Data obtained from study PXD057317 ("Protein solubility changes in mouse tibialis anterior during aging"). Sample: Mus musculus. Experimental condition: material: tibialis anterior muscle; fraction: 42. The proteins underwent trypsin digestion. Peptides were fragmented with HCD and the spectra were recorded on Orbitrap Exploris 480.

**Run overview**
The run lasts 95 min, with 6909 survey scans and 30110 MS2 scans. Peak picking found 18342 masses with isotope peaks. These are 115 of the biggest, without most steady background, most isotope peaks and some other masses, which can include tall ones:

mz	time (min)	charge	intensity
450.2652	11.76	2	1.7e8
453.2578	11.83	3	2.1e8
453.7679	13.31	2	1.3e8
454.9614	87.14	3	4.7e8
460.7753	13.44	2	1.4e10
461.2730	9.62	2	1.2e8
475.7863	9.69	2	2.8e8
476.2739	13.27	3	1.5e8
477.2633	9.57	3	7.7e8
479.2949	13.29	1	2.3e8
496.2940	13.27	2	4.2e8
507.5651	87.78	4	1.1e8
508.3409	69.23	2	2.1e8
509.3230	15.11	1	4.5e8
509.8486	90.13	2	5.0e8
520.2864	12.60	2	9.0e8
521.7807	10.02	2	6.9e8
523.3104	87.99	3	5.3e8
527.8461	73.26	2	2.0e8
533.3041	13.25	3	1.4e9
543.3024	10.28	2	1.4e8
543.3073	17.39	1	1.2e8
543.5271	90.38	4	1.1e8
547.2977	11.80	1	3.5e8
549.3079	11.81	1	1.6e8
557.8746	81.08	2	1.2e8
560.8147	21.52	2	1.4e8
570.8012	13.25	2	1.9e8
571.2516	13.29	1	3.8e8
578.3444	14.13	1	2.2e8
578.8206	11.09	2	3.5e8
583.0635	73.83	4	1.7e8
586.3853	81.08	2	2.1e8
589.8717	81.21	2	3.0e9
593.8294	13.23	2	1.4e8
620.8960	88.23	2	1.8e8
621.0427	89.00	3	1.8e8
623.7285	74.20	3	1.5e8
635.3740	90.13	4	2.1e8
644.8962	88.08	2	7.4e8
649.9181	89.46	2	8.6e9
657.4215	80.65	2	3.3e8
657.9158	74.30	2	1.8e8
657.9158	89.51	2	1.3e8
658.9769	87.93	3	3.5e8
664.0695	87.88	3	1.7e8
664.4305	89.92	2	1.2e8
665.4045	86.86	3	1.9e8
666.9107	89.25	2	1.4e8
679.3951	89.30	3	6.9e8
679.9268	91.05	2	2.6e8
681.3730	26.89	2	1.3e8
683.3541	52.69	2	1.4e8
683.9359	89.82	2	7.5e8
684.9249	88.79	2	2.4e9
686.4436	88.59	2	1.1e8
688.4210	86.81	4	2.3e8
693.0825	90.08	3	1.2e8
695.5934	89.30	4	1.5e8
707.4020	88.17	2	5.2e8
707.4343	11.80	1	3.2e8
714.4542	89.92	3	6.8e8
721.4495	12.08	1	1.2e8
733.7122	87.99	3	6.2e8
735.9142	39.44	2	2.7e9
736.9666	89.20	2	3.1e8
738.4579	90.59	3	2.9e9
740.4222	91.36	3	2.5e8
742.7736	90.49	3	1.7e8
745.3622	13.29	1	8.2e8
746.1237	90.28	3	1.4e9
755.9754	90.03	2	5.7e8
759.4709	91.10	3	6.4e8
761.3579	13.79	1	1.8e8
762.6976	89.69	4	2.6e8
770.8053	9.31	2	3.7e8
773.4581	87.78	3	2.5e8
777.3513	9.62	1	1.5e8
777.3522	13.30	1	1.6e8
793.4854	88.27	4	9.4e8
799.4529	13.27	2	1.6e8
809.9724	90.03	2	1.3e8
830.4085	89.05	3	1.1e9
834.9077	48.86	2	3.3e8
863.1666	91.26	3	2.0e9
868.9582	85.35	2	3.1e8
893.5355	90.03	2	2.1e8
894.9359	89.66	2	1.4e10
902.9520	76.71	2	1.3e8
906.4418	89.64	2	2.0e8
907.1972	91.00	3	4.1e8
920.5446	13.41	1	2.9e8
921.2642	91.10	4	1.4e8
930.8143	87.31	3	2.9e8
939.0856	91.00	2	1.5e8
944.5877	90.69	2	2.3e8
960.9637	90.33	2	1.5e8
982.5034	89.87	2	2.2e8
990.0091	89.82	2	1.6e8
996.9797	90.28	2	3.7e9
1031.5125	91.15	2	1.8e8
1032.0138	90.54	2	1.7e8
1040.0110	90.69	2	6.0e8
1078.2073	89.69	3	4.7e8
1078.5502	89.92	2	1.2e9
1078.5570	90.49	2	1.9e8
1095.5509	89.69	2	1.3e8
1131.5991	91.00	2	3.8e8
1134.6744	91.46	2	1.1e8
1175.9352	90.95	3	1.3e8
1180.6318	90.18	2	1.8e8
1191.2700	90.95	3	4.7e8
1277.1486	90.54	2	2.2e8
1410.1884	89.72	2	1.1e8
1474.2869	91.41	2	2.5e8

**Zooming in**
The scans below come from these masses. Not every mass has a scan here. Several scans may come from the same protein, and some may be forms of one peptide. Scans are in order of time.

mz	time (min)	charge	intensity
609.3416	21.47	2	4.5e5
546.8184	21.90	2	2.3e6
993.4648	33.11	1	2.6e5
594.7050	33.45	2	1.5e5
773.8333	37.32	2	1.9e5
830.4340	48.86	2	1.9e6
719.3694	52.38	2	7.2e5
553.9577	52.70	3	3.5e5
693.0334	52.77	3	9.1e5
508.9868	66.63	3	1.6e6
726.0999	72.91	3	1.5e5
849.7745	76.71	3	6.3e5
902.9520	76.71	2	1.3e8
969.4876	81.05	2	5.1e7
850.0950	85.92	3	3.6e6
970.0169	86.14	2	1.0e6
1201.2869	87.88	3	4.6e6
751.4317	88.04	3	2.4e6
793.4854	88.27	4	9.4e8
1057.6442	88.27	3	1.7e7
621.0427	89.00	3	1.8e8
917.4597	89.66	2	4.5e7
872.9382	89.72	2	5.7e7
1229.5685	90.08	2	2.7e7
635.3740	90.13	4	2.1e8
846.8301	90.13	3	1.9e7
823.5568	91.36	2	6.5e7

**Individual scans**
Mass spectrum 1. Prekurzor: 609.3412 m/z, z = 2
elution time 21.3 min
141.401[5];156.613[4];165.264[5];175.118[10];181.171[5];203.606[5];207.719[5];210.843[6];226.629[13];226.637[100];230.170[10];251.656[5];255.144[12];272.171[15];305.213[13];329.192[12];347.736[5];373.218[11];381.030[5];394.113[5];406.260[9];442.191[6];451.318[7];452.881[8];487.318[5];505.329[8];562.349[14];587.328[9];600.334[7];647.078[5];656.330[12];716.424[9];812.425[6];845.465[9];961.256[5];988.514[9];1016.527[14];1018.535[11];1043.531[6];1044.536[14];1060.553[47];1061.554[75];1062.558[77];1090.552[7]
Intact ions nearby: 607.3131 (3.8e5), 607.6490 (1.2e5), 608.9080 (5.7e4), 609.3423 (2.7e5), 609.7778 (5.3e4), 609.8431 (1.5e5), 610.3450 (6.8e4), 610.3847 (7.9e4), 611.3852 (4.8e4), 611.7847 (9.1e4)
Fragment matches: 175.118 y1, 255.144 y2-NH3, 272.171 y2, 305.213 cleaved tag, 373.218 y3, 406.260 b1, 487.318 b2-H2O, 505.329 b2, 562.349 b3, 600.334 precursor-H2O 2+, 656.330 y6, 716.424 b5, 812.425 y8, 845.465 b6
Best match: (tmtpro)-TVGPGETPR
Estimated probability: 99%
Lower-ranked matches: none found

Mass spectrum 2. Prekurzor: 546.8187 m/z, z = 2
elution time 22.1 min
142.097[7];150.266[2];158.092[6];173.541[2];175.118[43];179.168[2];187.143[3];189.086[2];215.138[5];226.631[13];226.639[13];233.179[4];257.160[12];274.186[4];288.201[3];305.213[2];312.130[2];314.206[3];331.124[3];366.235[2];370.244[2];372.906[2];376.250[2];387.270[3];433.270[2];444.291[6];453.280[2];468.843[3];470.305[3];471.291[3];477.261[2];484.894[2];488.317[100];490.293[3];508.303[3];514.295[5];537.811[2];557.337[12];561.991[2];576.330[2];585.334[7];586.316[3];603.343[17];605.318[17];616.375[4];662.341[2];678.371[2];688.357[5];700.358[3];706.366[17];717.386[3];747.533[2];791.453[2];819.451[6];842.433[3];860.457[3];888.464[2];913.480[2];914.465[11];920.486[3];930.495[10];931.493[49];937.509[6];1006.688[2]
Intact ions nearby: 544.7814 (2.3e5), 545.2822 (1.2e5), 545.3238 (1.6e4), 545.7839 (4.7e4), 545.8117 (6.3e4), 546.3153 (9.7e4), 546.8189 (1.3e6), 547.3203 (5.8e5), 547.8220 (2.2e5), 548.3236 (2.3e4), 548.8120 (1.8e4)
Fragment matches: 158.092 y1-NH3, 175.118 y1, 187.143 internal TI-CO, 215.138 internal TI, 257.160 y2-NH3, 274.186 y2, 305.213 cleaved tag, 314.206 internal TIV, 331.124 internal NDT, 370.244 y3-NH3, 376.250 b1, 387.270 y3, 470.305 y4-H2O, 471.291 y4-NH3, 488.317 y4, 490.293 b2, 537.811 precursor-H2O 2+, 585.334 y5-H2O, 586.316 y5-NH3, 603.343 y5, 605.318 b3, 678.371 a4, 688.357 b4-H2O, 700.358 y6-NH3, 706.366 b4, 717.386 y6, 791.453 a5, 819.451 b5
Best match: (tmtpro)-ANDTIVR
Estimated probability: 99%
Lower-ranked matches: none found

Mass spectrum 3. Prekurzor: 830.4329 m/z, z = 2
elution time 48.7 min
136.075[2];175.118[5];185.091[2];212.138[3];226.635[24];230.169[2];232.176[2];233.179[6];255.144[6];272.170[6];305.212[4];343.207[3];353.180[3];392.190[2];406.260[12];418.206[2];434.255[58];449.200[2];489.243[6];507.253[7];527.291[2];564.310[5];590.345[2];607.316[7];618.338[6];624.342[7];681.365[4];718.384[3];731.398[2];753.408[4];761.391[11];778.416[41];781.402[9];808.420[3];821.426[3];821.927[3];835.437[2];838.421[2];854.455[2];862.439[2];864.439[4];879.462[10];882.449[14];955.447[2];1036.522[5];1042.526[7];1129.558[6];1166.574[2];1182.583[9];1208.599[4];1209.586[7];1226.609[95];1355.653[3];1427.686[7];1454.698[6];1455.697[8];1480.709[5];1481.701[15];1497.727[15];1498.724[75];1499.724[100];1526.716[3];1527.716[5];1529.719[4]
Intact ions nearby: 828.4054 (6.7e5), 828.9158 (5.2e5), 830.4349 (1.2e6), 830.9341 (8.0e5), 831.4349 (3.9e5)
Fragment matches: 136.075 Y immonium, 175.118 y1, 185.091 internal PS, 255.144 y2-NH3, 272.170 y2, 305.212 cleaved tag, 343.207 y3, 353.180 internal TPGP, 406.260 a1, 434.255 b1, 449.200 internal PSYT, 507.253 internal PGPPSA, 527.291 y5, 590.345 a3, 607.316 y6-NH3, 618.338 b3, 624.342 y6, 681.365 y7, 753.408 a4, 761.391 y8-NH3, 778.416 y8, 781.402 b4, 821.426 precursor-H2O 2+, 821.927 precursor-H2O 2+ M+1, 854.455 a5, 862.439 y9-NH3, 864.439 b5-H2O, 879.462 y9, 882.449 b5, 1036.522 b7, 1042.526 y10, 1129.558 y11, 1208.599 y12-H2O, 1209.586 y12-NH3, 1226.609 y12
Best match: (tmtpro)-EPSYTPGPPSAPR
Estimated probability: 99%
Lower-ranked matches: none found

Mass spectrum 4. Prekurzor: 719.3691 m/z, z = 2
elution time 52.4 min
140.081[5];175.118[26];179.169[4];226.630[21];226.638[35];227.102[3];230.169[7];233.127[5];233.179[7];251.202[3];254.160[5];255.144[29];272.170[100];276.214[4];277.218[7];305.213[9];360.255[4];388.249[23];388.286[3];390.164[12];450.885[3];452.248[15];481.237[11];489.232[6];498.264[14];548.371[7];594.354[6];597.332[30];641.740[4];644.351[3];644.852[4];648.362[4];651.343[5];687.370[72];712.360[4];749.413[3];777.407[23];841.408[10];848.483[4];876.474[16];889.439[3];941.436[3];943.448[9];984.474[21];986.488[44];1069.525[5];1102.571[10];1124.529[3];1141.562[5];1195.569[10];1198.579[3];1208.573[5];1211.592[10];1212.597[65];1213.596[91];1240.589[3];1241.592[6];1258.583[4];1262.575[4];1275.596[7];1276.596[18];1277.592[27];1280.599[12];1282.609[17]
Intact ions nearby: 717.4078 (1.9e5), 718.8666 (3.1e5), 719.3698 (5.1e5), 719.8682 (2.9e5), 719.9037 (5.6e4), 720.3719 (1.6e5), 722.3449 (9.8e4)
Fragment matches: 175.118 y1, 254.160 y2-H2O, 255.144 y2-NH3, 272.170 y2, 305.213 cleaved tag, 390.164 internal PYE, 452.248 b1, 481.237 y4-NH3, 489.232 internal PYEV, 498.264 y4, 597.332 y5, 648.362 b3-CH4SO, 687.370 precursor-CH4SO 2+, 712.360 b3, 777.407 b4-CH4SO, 841.408 b4, 876.474 b5-CH4SO, 889.439 y7, 986.488 y8, 1102.571 b7-CH4SO
Best match: (tmtpro)-M(ox)PYEVPEPR
Estimated probability: 99%
Lower-ranked matches: none found

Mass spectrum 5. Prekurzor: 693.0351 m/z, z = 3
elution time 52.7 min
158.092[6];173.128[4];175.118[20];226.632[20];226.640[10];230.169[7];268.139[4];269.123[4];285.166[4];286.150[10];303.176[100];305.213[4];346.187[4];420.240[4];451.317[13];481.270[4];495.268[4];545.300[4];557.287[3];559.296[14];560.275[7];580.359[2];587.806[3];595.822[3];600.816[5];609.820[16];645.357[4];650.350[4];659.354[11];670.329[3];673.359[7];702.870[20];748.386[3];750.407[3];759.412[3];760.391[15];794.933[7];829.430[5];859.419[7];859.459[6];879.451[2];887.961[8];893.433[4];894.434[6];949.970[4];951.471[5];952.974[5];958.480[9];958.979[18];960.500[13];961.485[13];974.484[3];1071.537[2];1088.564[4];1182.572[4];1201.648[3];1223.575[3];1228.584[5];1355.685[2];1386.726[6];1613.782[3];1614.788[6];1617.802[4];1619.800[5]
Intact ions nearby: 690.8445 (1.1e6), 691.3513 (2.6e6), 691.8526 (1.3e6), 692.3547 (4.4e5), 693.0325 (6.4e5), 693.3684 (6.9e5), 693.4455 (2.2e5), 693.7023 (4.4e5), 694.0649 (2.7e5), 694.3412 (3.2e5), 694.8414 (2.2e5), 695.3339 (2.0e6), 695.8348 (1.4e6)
Fragment matches: 158.092 y1-NH3, 175.118 y1, 285.166 y2-H2O, 286.150 y2-NH3, 303.176 y2, 305.213 cleaved tag, 346.187 b3 2+, 420.240 b1, 495.268 b6 2+, 559.296 b7 2+, 560.275 y5, 600.816 b8-H2O 2+, 609.820 b8 2+, 650.350 b9-H2O 2+, 659.354 b9 2+, 673.359 y6, 702.870 b10 2+, 748.386 b4, 750.407 b11-H2O 2+, 759.412 b11 2+, 760.391 y7, 794.933 b12 2+, 829.430 y15 2+, 859.419 b5-NH3, 859.459 y8, 879.451 b14-NH3 2+, 887.961 b14 2+, 960.500 y9, 1071.537 y10-NH3, 1088.564 y10, 1201.648 y11, 1386.726 y13
Best match: (tmtpro)-DRDGQLQTVSLAADQR
Estimated probability: 99%
Lower-ranked matches: none found

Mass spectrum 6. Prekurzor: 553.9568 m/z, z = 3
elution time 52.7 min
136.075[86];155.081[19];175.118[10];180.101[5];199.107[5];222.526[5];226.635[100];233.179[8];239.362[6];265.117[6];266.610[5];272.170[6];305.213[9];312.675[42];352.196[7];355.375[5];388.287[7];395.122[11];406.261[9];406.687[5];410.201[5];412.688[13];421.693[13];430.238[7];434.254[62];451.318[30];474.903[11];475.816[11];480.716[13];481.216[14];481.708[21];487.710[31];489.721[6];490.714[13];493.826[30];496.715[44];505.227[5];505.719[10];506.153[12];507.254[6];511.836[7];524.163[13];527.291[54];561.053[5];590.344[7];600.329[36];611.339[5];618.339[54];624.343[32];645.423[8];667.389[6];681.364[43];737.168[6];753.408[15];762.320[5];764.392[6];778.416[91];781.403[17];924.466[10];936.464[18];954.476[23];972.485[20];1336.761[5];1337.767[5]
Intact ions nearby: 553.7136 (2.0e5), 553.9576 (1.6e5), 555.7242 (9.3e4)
Same neutral mass as scan 3, in a different charge state, but 4 min later. Recurring here: that scan's b3, b4, y1, y2, y5, y6, y7 and y8.
Fragment matches: 136.075 Y immonium, 155.081 internal PG, 175.118 y1, 199.107 internal TP, 265.117 internal YT, 272.170 y2, 305.213 cleaved tag, 312.675 y6 2+, 406.261 a1, 430.238 y4, 434.254 b1, 507.254 internal PGPPSA, 527.291 y5, 590.344 a3, 600.329 b3-H2O, 618.339 b3, 624.343 y6, 681.364 y7, 753.408 a4, 778.416 y8, 781.403 b4
Best match: (tmtpro)-EPSYTPGPPSAPR
Estimated probability: 99%
Lower-ranked matches: none found

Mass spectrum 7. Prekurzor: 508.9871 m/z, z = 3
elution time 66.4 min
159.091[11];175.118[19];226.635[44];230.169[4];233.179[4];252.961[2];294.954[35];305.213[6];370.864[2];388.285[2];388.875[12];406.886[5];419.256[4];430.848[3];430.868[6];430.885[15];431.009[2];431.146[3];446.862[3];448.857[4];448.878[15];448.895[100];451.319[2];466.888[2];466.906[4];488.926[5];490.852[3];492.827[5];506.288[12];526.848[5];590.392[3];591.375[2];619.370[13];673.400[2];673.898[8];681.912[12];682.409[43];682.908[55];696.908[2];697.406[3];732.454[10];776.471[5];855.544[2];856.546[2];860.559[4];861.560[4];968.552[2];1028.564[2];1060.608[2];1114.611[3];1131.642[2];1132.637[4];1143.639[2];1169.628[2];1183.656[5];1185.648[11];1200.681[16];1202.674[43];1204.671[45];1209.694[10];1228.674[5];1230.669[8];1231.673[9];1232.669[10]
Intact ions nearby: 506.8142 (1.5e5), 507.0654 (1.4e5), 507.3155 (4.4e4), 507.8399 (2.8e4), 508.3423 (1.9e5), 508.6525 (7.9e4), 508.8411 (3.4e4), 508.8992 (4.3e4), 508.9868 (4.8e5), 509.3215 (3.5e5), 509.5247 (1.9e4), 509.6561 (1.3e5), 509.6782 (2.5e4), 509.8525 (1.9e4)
Fragment matches: 159.091 W immonium, 175.118 y1, 305.213 cleaved tag, 419.256 b1, 506.288 b2, 590.392 y2-NH3, 591.375 a3, 619.370 b3, 732.454 b4, 776.471 y3-NH3
Best match: (tmtpro)-NSLLWK(tmtpro)R
Estimated probability: 90%
Lower-ranked matches: none found

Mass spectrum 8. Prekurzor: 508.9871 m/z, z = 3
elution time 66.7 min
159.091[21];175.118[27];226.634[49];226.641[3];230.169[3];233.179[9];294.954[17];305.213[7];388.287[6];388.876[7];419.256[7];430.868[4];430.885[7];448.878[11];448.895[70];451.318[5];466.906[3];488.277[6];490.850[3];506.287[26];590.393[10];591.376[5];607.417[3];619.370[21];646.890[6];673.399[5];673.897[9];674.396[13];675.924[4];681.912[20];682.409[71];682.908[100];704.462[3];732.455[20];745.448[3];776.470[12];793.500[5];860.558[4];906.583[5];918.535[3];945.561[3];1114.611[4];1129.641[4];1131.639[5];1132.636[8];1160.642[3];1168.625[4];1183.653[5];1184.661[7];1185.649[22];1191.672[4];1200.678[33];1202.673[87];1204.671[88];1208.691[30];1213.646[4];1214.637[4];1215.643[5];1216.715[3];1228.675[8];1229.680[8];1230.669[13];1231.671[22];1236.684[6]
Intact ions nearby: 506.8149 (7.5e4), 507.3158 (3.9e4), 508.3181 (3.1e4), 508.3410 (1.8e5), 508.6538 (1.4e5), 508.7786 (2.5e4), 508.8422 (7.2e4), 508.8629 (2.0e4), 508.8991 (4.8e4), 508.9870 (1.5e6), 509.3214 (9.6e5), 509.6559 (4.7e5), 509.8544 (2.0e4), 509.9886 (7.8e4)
The same precursor as scan 7 and at about the same time. Shared peaks include scan 7's b1, b2, b3, b4 and y1.
Fragment matches: 159.091 W immonium, 175.118 y1, 305.213 cleaved tag, 419.256 b1, 488.277 b2-H2O, 506.287 b2, 590.393 y2-NH3, 591.376 a3, 607.417 y2, 619.370 b3, 675.924 b6 2+, 704.462 a4, 732.455 b4, 776.470 y3-NH3, 793.500 y3, 906.583 y4, 918.535 b5
Best match: (tmtpro)-NSLLWK(tmtpro)R
Estimated probability: 99%
Lower-ranked matches: none found

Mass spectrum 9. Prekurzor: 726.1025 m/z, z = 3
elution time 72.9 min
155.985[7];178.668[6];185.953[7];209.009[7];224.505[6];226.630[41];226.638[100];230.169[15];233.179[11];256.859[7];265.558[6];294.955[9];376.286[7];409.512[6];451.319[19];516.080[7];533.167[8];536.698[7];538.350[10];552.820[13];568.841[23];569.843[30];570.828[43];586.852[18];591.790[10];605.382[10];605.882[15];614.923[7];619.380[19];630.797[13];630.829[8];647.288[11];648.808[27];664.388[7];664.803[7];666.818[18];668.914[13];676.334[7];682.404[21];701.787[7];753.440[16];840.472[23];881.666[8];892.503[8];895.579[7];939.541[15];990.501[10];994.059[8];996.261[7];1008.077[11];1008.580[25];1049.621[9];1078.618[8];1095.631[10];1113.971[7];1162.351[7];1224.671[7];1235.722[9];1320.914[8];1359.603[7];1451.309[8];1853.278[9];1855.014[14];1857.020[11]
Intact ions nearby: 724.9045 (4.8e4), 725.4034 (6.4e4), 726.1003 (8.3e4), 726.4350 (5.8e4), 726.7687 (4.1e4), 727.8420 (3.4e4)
Fragment matches: 451.319 y1, 538.350 y2, 569.843 b5 2+, 619.380 b6 2+, 664.388 y4-H2O, 668.914 b7 2+, 682.404 y4, 753.440 y5, 840.472 y6, 895.579 b3, 939.541 y7, 1095.631 y9
Best match: (tmtpro)-K(tmtpro)GTWGVVSAGSSK(tmtpro)
Estimated probability: 90%
Lower-ranked matches: none found

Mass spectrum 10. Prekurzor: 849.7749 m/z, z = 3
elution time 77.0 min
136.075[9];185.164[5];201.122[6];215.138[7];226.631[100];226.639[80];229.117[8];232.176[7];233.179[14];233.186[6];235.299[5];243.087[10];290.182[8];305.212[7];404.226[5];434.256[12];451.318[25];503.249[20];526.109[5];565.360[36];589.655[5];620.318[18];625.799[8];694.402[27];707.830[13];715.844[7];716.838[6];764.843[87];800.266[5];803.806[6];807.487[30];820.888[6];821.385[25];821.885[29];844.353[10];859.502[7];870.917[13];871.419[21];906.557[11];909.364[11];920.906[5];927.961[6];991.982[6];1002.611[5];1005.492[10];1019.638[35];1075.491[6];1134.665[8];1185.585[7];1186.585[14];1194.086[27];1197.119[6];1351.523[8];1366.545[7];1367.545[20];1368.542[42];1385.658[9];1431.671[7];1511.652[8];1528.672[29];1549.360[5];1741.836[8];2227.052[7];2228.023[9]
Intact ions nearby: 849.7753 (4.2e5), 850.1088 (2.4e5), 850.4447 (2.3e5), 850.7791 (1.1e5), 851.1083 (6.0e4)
Fragment matches: 136.075 Y immonium, 201.122 internal DL-CO, 229.117 internal DL, 305.212 cleaved tag, 434.256 b1, 451.318 y1, 503.249 b6 2+, 565.360 y2, 620.318 b3, 625.799 b9 2+, 694.402 y3, 764.843 b11 2+, 807.487 y4, 821.385 b12 2+, 821.885 b12 2+ M+1, 870.917 b13 2+, 871.419 b13 2+ M+1, 906.557 y5, 991.982 b15 2+, 1002.611 y6-NH3, 1005.492 b6, 1019.638 y6, 1075.491 b7-NH3, 1134.665 y7, 1511.652 b11-NH3, 1528.672 b11
Best match: (tmtpro)-EADRNDSGTYDLVLENK(tmtpro)
Estimated probability: 99%
Lower-ranked matches: none found

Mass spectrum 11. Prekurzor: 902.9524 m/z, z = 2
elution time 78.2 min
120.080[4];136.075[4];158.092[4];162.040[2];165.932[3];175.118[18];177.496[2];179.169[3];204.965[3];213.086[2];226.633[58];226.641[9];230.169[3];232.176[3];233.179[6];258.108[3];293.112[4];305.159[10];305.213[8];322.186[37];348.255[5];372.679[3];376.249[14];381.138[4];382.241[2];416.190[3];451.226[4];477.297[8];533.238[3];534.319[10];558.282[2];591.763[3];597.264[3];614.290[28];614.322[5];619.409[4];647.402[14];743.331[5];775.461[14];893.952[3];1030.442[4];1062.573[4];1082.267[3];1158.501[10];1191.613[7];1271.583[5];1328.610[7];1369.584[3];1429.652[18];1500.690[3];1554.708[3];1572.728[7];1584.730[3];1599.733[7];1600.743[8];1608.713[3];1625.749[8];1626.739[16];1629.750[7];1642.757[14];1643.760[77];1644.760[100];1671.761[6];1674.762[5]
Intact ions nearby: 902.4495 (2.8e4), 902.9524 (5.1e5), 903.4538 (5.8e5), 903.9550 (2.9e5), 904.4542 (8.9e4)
Fragment matches: 120.080 F immonium, 136.075 Y immonium, 158.092 y1-NH3, 175.118 y1, 305.159 y2-NH3, 305.213 cleaved tag, 322.186 y2, 348.255 a1, 376.249 b1, 451.226 y3, 477.297 b2, 534.319 b3, 597.264 y4-NH3, 614.290 y4, 619.409 a4, 647.402 b4, 743.331 y5, 775.461 b5, 893.952 precursor-H2O 2+, 1030.442 y8, 1062.573 b8, 1158.501 y9, 1191.613 b9, 1271.583 y10, 1328.610 y11, 1429.652 y12
Best match: (tmtpro)-ATGLQEGTEYEFR
Estimated probability: 99%
Lower-ranked matches: none found

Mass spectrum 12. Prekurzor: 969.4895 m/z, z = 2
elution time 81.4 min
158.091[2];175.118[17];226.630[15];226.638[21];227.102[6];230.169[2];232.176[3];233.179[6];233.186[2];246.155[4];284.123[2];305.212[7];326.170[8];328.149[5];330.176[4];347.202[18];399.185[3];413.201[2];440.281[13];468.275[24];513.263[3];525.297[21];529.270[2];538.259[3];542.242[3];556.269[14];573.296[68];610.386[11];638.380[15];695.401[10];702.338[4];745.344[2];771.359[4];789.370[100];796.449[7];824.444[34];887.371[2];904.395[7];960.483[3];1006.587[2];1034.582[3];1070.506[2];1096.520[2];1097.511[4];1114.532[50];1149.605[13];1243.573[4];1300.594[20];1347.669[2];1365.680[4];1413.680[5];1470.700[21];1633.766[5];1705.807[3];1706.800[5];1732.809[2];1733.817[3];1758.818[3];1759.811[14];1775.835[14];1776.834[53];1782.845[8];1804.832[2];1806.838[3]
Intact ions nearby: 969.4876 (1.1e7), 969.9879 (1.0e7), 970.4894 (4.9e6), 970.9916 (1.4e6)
Fragment matches: 158.091 y1-NH3, 175.118 y1, 227.102 internal EP, 246.155 y2, 284.123 internal GEP, 305.212 cleaved tag, 326.170 internal PLD, 328.149 internal PET, 330.176 y3-NH3, 347.202 y3, 399.185 internal PETA, 413.201 internal PLDS, 440.281 a1, 468.275 b1, 525.297 b2, 542.242 internal PLDSE, 556.269 y5-NH3, 573.296 y5, 610.386 a3, 638.380 b3, 695.401 b4, 702.338 y6, 771.359 y7-H2O, 789.370 y7, 796.449 a5, 824.444 b5, 887.371 y8-NH3, 904.395 y8, 960.483 precursor-H2O 2+, 1006.587 a7, 1034.582 b7, 1096.520 y10-H2O, 1097.511 y10-NH3, 1114.532 y10, 1149.605 b8, 1243.573 y11, 1300.594 y12, 1347.669 b10-H2O, 1365.680 b10, 1413.680 y13, 1470.700 y14
Best match: (tmtpro)-YGIGEPLDSEPETAR
Estimated probability: 99%
Lower-ranked matches: none found

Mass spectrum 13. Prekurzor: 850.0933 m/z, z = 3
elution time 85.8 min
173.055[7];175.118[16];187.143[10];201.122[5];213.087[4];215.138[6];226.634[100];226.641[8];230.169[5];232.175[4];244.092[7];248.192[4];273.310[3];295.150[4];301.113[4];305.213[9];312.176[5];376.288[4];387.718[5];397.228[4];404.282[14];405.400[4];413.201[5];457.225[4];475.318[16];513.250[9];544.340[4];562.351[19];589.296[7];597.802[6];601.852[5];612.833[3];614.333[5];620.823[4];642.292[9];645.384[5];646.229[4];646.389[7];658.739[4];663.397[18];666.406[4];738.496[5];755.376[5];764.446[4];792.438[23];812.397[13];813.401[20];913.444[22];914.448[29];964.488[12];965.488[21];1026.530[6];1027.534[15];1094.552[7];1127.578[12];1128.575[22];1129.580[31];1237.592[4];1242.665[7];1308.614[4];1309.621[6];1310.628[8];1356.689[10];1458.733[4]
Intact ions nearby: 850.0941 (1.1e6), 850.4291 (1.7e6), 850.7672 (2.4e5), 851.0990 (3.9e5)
Fragment matches: 175.118 y1, 295.150 y2-NH3, 301.113 internal GDQ, 305.213 cleaved tag, 312.176 y2, 376.288 a1, 404.282 b1, 457.225 y8 2+, 475.318 b2, 513.250 y4, 544.340 b3-H2O, 562.351 b3, 642.292 y5, 645.384 b4-H2O, 663.397 b4, 755.376 y6, 764.446 a5, 792.438 b5, 812.397 y7, 913.444 y8, 964.488 b7, 1026.530 y9, 1127.578 y10, 1308.614 b10, 1309.621 b10 M+1, 1310.628 b10 M+2
Best match: (tmtpro)-VASTEGDQTDITLTGLESNHR
Estimated probability: 99%
Lower-ranked matches: none found

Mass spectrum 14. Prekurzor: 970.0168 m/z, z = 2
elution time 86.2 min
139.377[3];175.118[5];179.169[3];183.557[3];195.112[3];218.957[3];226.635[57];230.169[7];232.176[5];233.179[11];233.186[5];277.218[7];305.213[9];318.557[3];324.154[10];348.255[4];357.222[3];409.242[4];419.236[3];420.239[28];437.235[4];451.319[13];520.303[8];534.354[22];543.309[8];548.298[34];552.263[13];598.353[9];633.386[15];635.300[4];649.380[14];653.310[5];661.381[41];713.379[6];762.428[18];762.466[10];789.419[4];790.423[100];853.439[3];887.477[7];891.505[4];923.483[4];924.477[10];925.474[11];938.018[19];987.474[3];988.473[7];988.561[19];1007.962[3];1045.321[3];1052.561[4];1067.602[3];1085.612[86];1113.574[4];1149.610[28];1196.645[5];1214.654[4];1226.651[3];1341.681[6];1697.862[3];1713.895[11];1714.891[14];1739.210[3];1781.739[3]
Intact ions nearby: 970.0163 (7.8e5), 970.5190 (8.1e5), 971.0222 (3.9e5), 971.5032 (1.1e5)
Fragment matches: 305.213 cleaved tag, 324.154 internal EPP, 420.239 b1, 437.235 internal LEPP, 451.319 y1, 520.303 a2, 534.354 y2-CH4SO, 548.298 b2, 552.263 internal PPEID, 598.353 y2, 633.386 a3, 649.380 y3-CH4SO, 661.381 b3, 713.379 y3, 762.428 a4, 762.466 y4-CH4SO, 790.423 b4, 887.477 b5, 891.505 y5-CH4SO, 938.018 precursor-CH4SO 2+, 988.561 y6-CH4SO, 1052.561 y6, 1085.612 y7-CH4SO, 1113.574 b7, 1149.610 y7, 1214.654 y8-CH4SO, 1226.651 b8, 1341.681 b9
Best match: (tmtpro)-DQLEPPEIDM(ox)K(tmtpro)
Estimated probability: 99%
Lower-ranked matches: none found

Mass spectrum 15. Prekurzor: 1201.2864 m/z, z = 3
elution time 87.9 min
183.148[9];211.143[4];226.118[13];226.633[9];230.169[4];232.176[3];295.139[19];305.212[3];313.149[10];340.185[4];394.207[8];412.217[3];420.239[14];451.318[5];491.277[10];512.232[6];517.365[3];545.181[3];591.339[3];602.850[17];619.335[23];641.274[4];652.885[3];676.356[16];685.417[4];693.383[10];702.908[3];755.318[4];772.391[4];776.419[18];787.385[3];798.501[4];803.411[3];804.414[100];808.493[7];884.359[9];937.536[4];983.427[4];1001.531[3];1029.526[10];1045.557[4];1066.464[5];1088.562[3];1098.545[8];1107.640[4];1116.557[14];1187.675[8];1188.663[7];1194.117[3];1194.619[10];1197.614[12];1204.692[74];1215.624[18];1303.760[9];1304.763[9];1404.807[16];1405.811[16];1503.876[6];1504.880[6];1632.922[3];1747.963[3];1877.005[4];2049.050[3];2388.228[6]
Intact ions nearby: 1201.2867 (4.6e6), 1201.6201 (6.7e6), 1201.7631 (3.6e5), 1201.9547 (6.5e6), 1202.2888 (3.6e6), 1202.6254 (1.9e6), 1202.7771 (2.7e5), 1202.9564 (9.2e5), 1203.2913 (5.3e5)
Fragment matches: 183.148 internal PI-CO, 211.143 internal PI, 226.118 internal QP, 295.139 internal PQS-H2O, 305.212 cleaved tag, 313.149 internal PQS, 340.185 internal PIE, 412.217 internal PQSV, 420.239 b1, 451.318 y1, 491.277 b2, 512.232 internal PIEGD, 591.339 a3, 602.850 y8 2+, 619.335 b3, 641.274 internal PIEGDE, 676.356 b4, 702.908 y10 2+, 776.419 a5, 787.385 b5-NH3, 804.414 b5, 808.493 y4, 937.536 y5, 1001.531 a7, 1029.526 b7, 1088.562 a8, 1098.545 b8-H2O, 1107.640 y7, 1116.557 b8, 1187.675 y8-NH3, 1188.663 y8-NH3 M+1, 1194.117 y19 2+, 1197.614 b9-H2O, 1204.692 y8, 1215.624 b9, 1303.760 y9, 1304.763 y9 M+1, 1404.807 y10, 1405.811 y10 M+1, 1503.876 y11, 1504.880 y11 M+1, 1632.922 y12
Best match: (tmtpro)-DAQGQPQSVPIEGDENEVTVPGLESNRK(tmtpro)
Estimated probability: 99%
Lower-ranked matches: none found

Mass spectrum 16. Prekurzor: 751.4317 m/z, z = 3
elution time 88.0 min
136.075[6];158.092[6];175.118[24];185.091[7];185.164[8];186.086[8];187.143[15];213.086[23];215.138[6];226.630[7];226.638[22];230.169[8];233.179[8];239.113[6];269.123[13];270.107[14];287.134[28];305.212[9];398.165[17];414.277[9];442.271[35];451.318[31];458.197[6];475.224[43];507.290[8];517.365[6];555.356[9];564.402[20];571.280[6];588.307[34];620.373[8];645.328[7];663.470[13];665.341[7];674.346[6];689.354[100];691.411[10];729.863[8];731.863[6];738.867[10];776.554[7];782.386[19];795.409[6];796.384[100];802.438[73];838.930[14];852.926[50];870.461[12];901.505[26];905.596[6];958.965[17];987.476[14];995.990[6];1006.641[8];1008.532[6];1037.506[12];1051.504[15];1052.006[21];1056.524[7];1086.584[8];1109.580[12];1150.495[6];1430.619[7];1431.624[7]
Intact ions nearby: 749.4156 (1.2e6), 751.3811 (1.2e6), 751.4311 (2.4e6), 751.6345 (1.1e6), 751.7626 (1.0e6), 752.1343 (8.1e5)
Fragment matches: 305.212 cleaved tag, 451.318 y1, 507.290 b2, 564.402 y2, 620.373 b3, 663.470 y3, 665.341 b10-H2O 2+, 674.346 b10 2+, 691.411 b4, 729.863 b11-H2O 2+, 738.867 b11 2+, 776.554 y4, 795.409 b12 2+, 905.596 y5, 1006.641 y6, 1008.532 b7, 1109.580 b8
Best match: (tmtpro)-AMIATSETHTELVIK(tmtpro)
Estimated probability: 99%
Lower-ranked matches: none found

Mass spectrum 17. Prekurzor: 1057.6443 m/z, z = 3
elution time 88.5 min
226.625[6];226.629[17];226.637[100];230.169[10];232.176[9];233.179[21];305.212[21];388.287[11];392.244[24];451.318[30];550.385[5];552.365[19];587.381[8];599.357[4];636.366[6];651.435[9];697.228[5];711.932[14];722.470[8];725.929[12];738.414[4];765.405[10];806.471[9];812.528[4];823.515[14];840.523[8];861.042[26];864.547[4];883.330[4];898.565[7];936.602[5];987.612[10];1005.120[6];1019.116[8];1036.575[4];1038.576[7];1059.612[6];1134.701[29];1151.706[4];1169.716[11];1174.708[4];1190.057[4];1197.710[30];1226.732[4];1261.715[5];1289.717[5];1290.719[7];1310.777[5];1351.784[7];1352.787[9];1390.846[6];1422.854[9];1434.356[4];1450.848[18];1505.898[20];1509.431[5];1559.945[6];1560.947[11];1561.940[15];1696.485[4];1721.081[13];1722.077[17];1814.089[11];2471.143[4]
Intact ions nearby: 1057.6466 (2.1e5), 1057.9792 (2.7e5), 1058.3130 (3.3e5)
Fragment matches: 305.212 cleaved tag, 392.244 b1, 451.318 y1, 552.365 y2, 587.381 internal K(tmtpro)PG, 599.357 b5 2+, 636.366 b3, 651.435 y3, 722.470 y4, 725.929 b8 2+, 765.405 b4, 806.471 internal PFEK(tmtpro), 823.515 y5, 840.523 internal PGVPGK(tmtpro), 861.042 y11 2+, 898.565 internal PGK(tmtpro)PTI, 936.602 y6, 987.612 y14 2+, 1019.116 b11 2+, 1134.701 y8, 1169.716 a5, 1174.708 b14 2+, 1197.710 b5, 1351.784 b7, 1352.787 b7 M+1, 1422.854 a8, 1450.848 b8, 1721.081 y11, 1722.077 y11 M+1
Best match: (tmtpro)-SPFEK(tmtpro)PGVPGK(tmtpro)PTITAVTK(tmtpro)
Estimated probability: 99%
Lower-ranked matches: none found

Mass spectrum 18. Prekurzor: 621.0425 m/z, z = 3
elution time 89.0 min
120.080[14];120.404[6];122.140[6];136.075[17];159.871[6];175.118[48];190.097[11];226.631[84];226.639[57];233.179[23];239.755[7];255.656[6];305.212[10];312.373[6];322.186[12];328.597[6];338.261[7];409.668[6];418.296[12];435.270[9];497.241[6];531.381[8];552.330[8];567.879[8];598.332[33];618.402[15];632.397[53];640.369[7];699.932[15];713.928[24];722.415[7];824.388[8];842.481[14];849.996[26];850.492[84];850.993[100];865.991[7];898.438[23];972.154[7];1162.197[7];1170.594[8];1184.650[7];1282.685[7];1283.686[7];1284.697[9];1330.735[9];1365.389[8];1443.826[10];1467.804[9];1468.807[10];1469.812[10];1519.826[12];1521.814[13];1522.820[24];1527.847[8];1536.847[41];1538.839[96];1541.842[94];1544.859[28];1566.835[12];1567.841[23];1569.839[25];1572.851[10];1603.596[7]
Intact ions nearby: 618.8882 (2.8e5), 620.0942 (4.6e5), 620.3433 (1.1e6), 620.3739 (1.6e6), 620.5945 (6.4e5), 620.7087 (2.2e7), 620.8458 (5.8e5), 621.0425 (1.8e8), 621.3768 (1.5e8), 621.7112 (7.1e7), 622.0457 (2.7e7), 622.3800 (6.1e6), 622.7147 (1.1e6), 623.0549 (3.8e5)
Fragment matches: 120.080 F immonium, 136.075 Y immonium, 175.118 y1, 305.212 cleaved tag, 322.186 y2, 418.296 b1, 435.270 y3, 531.381 b2, 567.879 b5 2+, 598.332 y4, 632.397 b6 2+, 713.928 b7 2+, 722.415 y9 2+, 824.388 y6-NH3, 898.438 y7, 1330.735 y8, 1443.826 y9
Best match: (tmtpro)-LLK(tmtpro)GNEYIFR
Estimated probability: 99%
Lower-ranked matches: none found

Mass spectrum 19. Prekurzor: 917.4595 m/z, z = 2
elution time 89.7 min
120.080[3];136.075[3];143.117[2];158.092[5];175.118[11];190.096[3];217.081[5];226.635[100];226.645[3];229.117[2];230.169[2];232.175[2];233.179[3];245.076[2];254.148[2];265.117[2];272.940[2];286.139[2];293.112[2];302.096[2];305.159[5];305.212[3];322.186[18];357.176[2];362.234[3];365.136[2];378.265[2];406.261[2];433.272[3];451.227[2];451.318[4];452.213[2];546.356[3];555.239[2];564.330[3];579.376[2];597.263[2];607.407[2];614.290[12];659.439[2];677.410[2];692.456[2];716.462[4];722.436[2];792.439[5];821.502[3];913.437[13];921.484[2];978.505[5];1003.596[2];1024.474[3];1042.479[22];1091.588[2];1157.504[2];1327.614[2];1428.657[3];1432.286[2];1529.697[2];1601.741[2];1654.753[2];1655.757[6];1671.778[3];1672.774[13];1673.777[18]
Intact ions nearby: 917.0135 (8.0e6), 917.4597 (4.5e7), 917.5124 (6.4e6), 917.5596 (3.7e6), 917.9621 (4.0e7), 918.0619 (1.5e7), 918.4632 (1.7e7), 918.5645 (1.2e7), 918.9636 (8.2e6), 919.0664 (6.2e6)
Fragment matches: 120.080 F immonium, 136.075 Y immonium, 158.092 y1-NH3, 175.118 y1, 286.139 internal GLD, 302.096 internal DEG, 305.159 y2-NH3, 305.212 cleaved tag, 322.186 y2, 378.265 a1, 406.261 b1, 451.227 y3, 564.330 b3, 597.263 y4-NH3, 614.290 y4, 677.410 b4, 792.439 b5, 913.437 y7, 921.484 b6, 978.505 b7, 1024.474 y8-H2O, 1042.479 y8, 1091.588 b8, 1157.504 y9, 1327.614 y11, 1428.657 y12
Best match: (tmtpro)-TTGLDEGLEYEFR
Estimated probability: 99%
Lower-ranked matches: none found

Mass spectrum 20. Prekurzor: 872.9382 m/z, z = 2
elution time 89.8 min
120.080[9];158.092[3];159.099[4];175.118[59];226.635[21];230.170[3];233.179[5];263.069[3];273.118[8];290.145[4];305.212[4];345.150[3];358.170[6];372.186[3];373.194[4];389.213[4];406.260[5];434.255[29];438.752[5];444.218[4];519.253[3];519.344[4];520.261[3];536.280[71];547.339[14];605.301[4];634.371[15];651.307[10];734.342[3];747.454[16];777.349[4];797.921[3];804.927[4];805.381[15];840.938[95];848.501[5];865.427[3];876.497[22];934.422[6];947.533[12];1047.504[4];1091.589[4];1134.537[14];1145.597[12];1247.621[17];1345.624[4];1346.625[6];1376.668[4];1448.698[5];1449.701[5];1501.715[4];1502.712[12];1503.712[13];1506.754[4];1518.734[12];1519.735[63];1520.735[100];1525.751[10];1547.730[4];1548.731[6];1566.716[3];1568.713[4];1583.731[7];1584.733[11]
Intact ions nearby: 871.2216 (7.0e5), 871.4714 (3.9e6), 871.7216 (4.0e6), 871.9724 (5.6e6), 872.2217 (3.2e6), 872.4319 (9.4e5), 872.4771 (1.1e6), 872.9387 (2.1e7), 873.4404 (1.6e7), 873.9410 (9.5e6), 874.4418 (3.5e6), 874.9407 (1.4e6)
Fragment matches: 120.080 F immonium, 158.092 y1-NH3, 175.118 y1, 273.118 y2-NH3, 290.145 y2, 305.212 cleaved tag, 372.186 y3-NH3, 389.213 y3, 406.260 a1, 434.255 b1, 519.253 y4-NH3, 519.344 a2, 536.280 y4, 547.339 b2, 634.371 b3, 651.307 y5, 734.342 y6-CH4SO, 747.454 b4, 805.381 y7-CH4SO, 840.938 precursor-CH4SO 2+, 848.501 a5, 876.497 b5, 934.422 y8-CH4SO, 947.533 b6, 1047.504 y9-CH4SO, 1134.537 y10-CH4SO, 1145.597 b8-CH4SO, 1247.621 y11-CH4SO, 1506.754 b11-CH4SO
Best match: (tmtpro)-EISLEAM(ox)DFVDR
Estimated probability: 99%
Lower-ranked matches: none found

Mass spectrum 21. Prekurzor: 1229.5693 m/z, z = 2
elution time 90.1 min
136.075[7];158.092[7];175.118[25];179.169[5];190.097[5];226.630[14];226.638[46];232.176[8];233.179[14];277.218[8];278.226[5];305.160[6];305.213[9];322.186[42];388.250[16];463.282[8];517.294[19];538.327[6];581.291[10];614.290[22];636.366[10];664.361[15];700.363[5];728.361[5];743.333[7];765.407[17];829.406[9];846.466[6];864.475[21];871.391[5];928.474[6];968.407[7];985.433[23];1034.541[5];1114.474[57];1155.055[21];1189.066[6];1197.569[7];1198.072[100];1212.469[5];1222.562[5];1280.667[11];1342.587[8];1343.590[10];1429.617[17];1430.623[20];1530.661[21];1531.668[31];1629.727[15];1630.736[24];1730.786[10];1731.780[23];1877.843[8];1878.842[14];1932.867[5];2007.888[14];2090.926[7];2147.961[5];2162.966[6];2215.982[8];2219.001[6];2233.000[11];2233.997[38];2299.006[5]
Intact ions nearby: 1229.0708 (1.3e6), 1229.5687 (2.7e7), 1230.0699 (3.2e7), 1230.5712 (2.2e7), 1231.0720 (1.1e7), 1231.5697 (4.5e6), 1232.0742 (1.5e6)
Fragment matches: 136.075 Y immonium, 158.092 y1-NH3, 175.118 y1, 305.160 y2-NH3, 305.213 cleaved tag, 322.186 y2, 517.294 b2-CH4SO, 581.291 b2, 614.290 y4, 664.361 b3-CH4SO, 700.363 a3, 728.361 b3, 743.333 y5, 765.407 b4-CH4SO, 829.406 b4, 864.475 b5-CH4SO, 871.391 y6, 928.474 b5, 968.407 y7-NH3, 985.433 y7, 1114.474 y8, 1197.569 precursor-CH4SO 2+, 1212.469 y9-NH3, 1280.667 b9-CH4SO, 1342.587 y10, 1343.590 y10 M+1, 1429.617 y11, 1430.623 y11 M+1, 1530.661 y12, 1531.668 y12 M+1, 1629.727 y13, 1630.736 y13 M+1, 1730.786 y14, 1877.843 y15, 1878.842 y15 M+1
Best match: (tmtpro)-M(ox)EFTVTSLDENQEYEFR
Estimated probability: 99%
Lower-ranked matches: none found

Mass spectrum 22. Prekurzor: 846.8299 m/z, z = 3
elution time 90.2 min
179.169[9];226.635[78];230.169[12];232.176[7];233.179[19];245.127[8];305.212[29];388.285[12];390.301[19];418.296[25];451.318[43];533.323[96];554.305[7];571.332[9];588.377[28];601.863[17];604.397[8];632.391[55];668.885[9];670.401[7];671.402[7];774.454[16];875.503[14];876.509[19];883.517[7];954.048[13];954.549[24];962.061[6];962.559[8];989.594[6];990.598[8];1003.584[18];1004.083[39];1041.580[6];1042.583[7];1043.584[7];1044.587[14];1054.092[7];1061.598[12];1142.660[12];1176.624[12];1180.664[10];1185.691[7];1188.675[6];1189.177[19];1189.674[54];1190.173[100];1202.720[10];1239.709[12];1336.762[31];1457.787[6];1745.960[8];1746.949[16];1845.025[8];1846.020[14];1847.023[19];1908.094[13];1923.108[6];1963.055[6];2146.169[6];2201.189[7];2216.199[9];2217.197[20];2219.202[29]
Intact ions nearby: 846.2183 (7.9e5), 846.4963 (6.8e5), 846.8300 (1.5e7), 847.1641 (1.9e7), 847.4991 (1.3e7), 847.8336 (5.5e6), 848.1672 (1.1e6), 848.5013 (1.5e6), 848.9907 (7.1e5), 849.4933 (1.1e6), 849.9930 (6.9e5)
Fragment matches: 245.127 internal PF, 305.212 cleaved tag, 390.301 a1, 418.296 b1, 451.318 y1, 533.323 b2, 571.332 internal PFIGR, 588.377 y2, 601.863 b8 2+, 604.397 a3, 632.391 b3, 668.885 y9 2+, 774.454 y3, 875.503 y4, 876.509 b5, 954.048 y14 2+, 954.549 y14 2+ M+1, 989.594 b6, 1003.584 y15 2+, 1004.083 y15 2+ M+1, 1044.587 b16 2+, 1142.660 y7, 1185.691 b8-NH3, 1202.720 b8, 1239.709 y8, 1336.762 y9
Best match: (tmtpro)-IDVPFIGRPPPAVTWHK(tmtpro)
Estimated probability: 99%
Lower-ranked matches: none found

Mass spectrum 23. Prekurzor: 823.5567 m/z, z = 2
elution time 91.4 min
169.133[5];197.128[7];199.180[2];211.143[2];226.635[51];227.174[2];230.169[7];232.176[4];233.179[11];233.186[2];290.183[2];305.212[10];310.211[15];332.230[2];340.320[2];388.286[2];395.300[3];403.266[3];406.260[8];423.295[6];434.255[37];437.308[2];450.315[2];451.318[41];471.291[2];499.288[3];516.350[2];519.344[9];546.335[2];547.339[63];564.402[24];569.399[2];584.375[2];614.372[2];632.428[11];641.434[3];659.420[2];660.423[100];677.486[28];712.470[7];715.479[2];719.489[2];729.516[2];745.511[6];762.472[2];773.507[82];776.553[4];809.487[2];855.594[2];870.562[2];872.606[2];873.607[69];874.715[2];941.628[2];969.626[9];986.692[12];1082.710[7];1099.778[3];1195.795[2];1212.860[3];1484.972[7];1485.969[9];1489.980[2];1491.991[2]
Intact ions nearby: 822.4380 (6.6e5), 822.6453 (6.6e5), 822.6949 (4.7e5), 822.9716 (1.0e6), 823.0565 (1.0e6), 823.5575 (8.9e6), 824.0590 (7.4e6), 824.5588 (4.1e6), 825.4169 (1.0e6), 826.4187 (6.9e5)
Fragment matches: 169.133 internal PV-CO, 197.128 internal PV, 199.180 internal LL-CO, 211.143 internal LP, 227.174 internal LL, 305.212 cleaved tag, 310.211 internal LPV, 406.260 a1, 423.295 internal LLPV, 434.255 b1, 437.308 y5 2+, 451.318 y1, 519.344 a2, 547.339 b2, 564.402 y2, 632.428 a3, 660.423 b3, 677.486 y3, 745.511 a4, 773.507 b4, 776.553 y4, 870.562 b5, 873.607 y5, 941.628 a6, 969.626 b6, 986.692 y6, 1082.710 b7, 1099.778 y7, 1195.795 b8, 1212.860 y8
Best match: (tmtpro)-ELLLPVLIK(tmtpro)
Estimated probability: 99%
Lower-ranked matches: none found

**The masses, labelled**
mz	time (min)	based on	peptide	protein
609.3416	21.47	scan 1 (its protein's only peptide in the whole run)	(tmtpro)-TVGPGETPR	Tmem245 (rests on one peptide)
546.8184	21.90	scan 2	(tmtpro)-ANDTIVR	Ttn
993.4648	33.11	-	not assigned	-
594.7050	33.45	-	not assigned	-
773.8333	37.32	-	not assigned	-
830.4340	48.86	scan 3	(tmtpro)-EPSYTPGPPSAPR	Ttn
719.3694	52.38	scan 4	(tmtpro)-M(ox)PYEVPEPR	Ttn
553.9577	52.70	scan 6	(tmtpro)-EPSYTPGPPSAPR	Ttn
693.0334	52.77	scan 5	(tmtpro)-DRDGQLQTVSLAADQR	Tnxb
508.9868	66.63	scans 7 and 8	(tmtpro)-NSLLWK(tmtpro)R	Ttn
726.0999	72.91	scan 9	(tmtpro)-K(tmtpro)GTWGVVSAGSSK(tmtpro)	Ttn
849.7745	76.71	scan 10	(tmtpro)-EADRNDSGTYDLVLENK(tmtpro)	Ttn
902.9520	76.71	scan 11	(tmtpro)-ATGLQEGTEYEFR	Ttn
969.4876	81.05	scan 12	(tmtpro)-YGIGEPLDSEPETAR	Ttn
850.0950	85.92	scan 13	(tmtpro)-VASTEGDQTDITLTGLESNHR	Tnxb
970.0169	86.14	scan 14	(tmtpro)-DQLEPPEIDM(ox)K(tmtpro)	Ttn
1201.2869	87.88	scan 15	(tmtpro)-DAQGQPQSVPIEGDENEVTVPGLESNRK(tmtpro)	Tnxb
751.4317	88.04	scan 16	(tmtpro)-AMIATSETHTELVIK(tmtpro)	Ttn
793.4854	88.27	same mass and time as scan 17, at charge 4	(tmtpro)-SPFEK(tmtpro)PGVPGK(tmtpro)PTITAVTK(tmtpro)	Ttn
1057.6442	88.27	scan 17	(tmtpro)-SPFEK(tmtpro)PGVPGK(tmtpro)PTITAVTK(tmtpro)	Ttn
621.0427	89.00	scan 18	(tmtpro)-LLK(tmtpro)GNEYIFR	Ttn
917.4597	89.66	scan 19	(tmtpro)-TTGLDEGLEYEFR	Ttn
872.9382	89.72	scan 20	(tmtpro)-EISLEAM(ox)DFVDR	Ttn
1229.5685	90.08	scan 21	(tmtpro)-M(ox)EFTVTSLDENQEYEFR	Ttn
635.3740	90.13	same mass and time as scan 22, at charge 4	(tmtpro)-IDVPFIGRPPPAVTWHK(tmtpro)	Ttn
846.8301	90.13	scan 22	(tmtpro)-IDVPFIGRPPPAVTWHK(tmtpro)	Ttn
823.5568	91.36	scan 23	(tmtpro)-ELLLPVLIK(tmtpro)	Ttn

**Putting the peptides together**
- Scans 2, 3, 4, 6, 7, 8, 9, 10, 11, 12, 14, 16, 17, 18, 19, 20, 21, 22 and 23: 17 peptides of Titin (Ttn, A2ASS6). These scans cover residues 18086-18100, 19437-19449, 20349-20365, 20930-20936, 21338-21350, 22007-22013, 23408-23417, 23956-23972, 26355-26367, 28249-28268, 31126-31138, 31970-32001, 32609-32627, 33262-33273 and 33758-33766 of its 35213 residues.
- Scans 5, 13 and 15: 3 peptides of Tenascin XB (Tnxb, A0A5F8MPH8). These scans cover residues 1520-1547, 2243-2263 and 3601-3616 of its 4356 residues.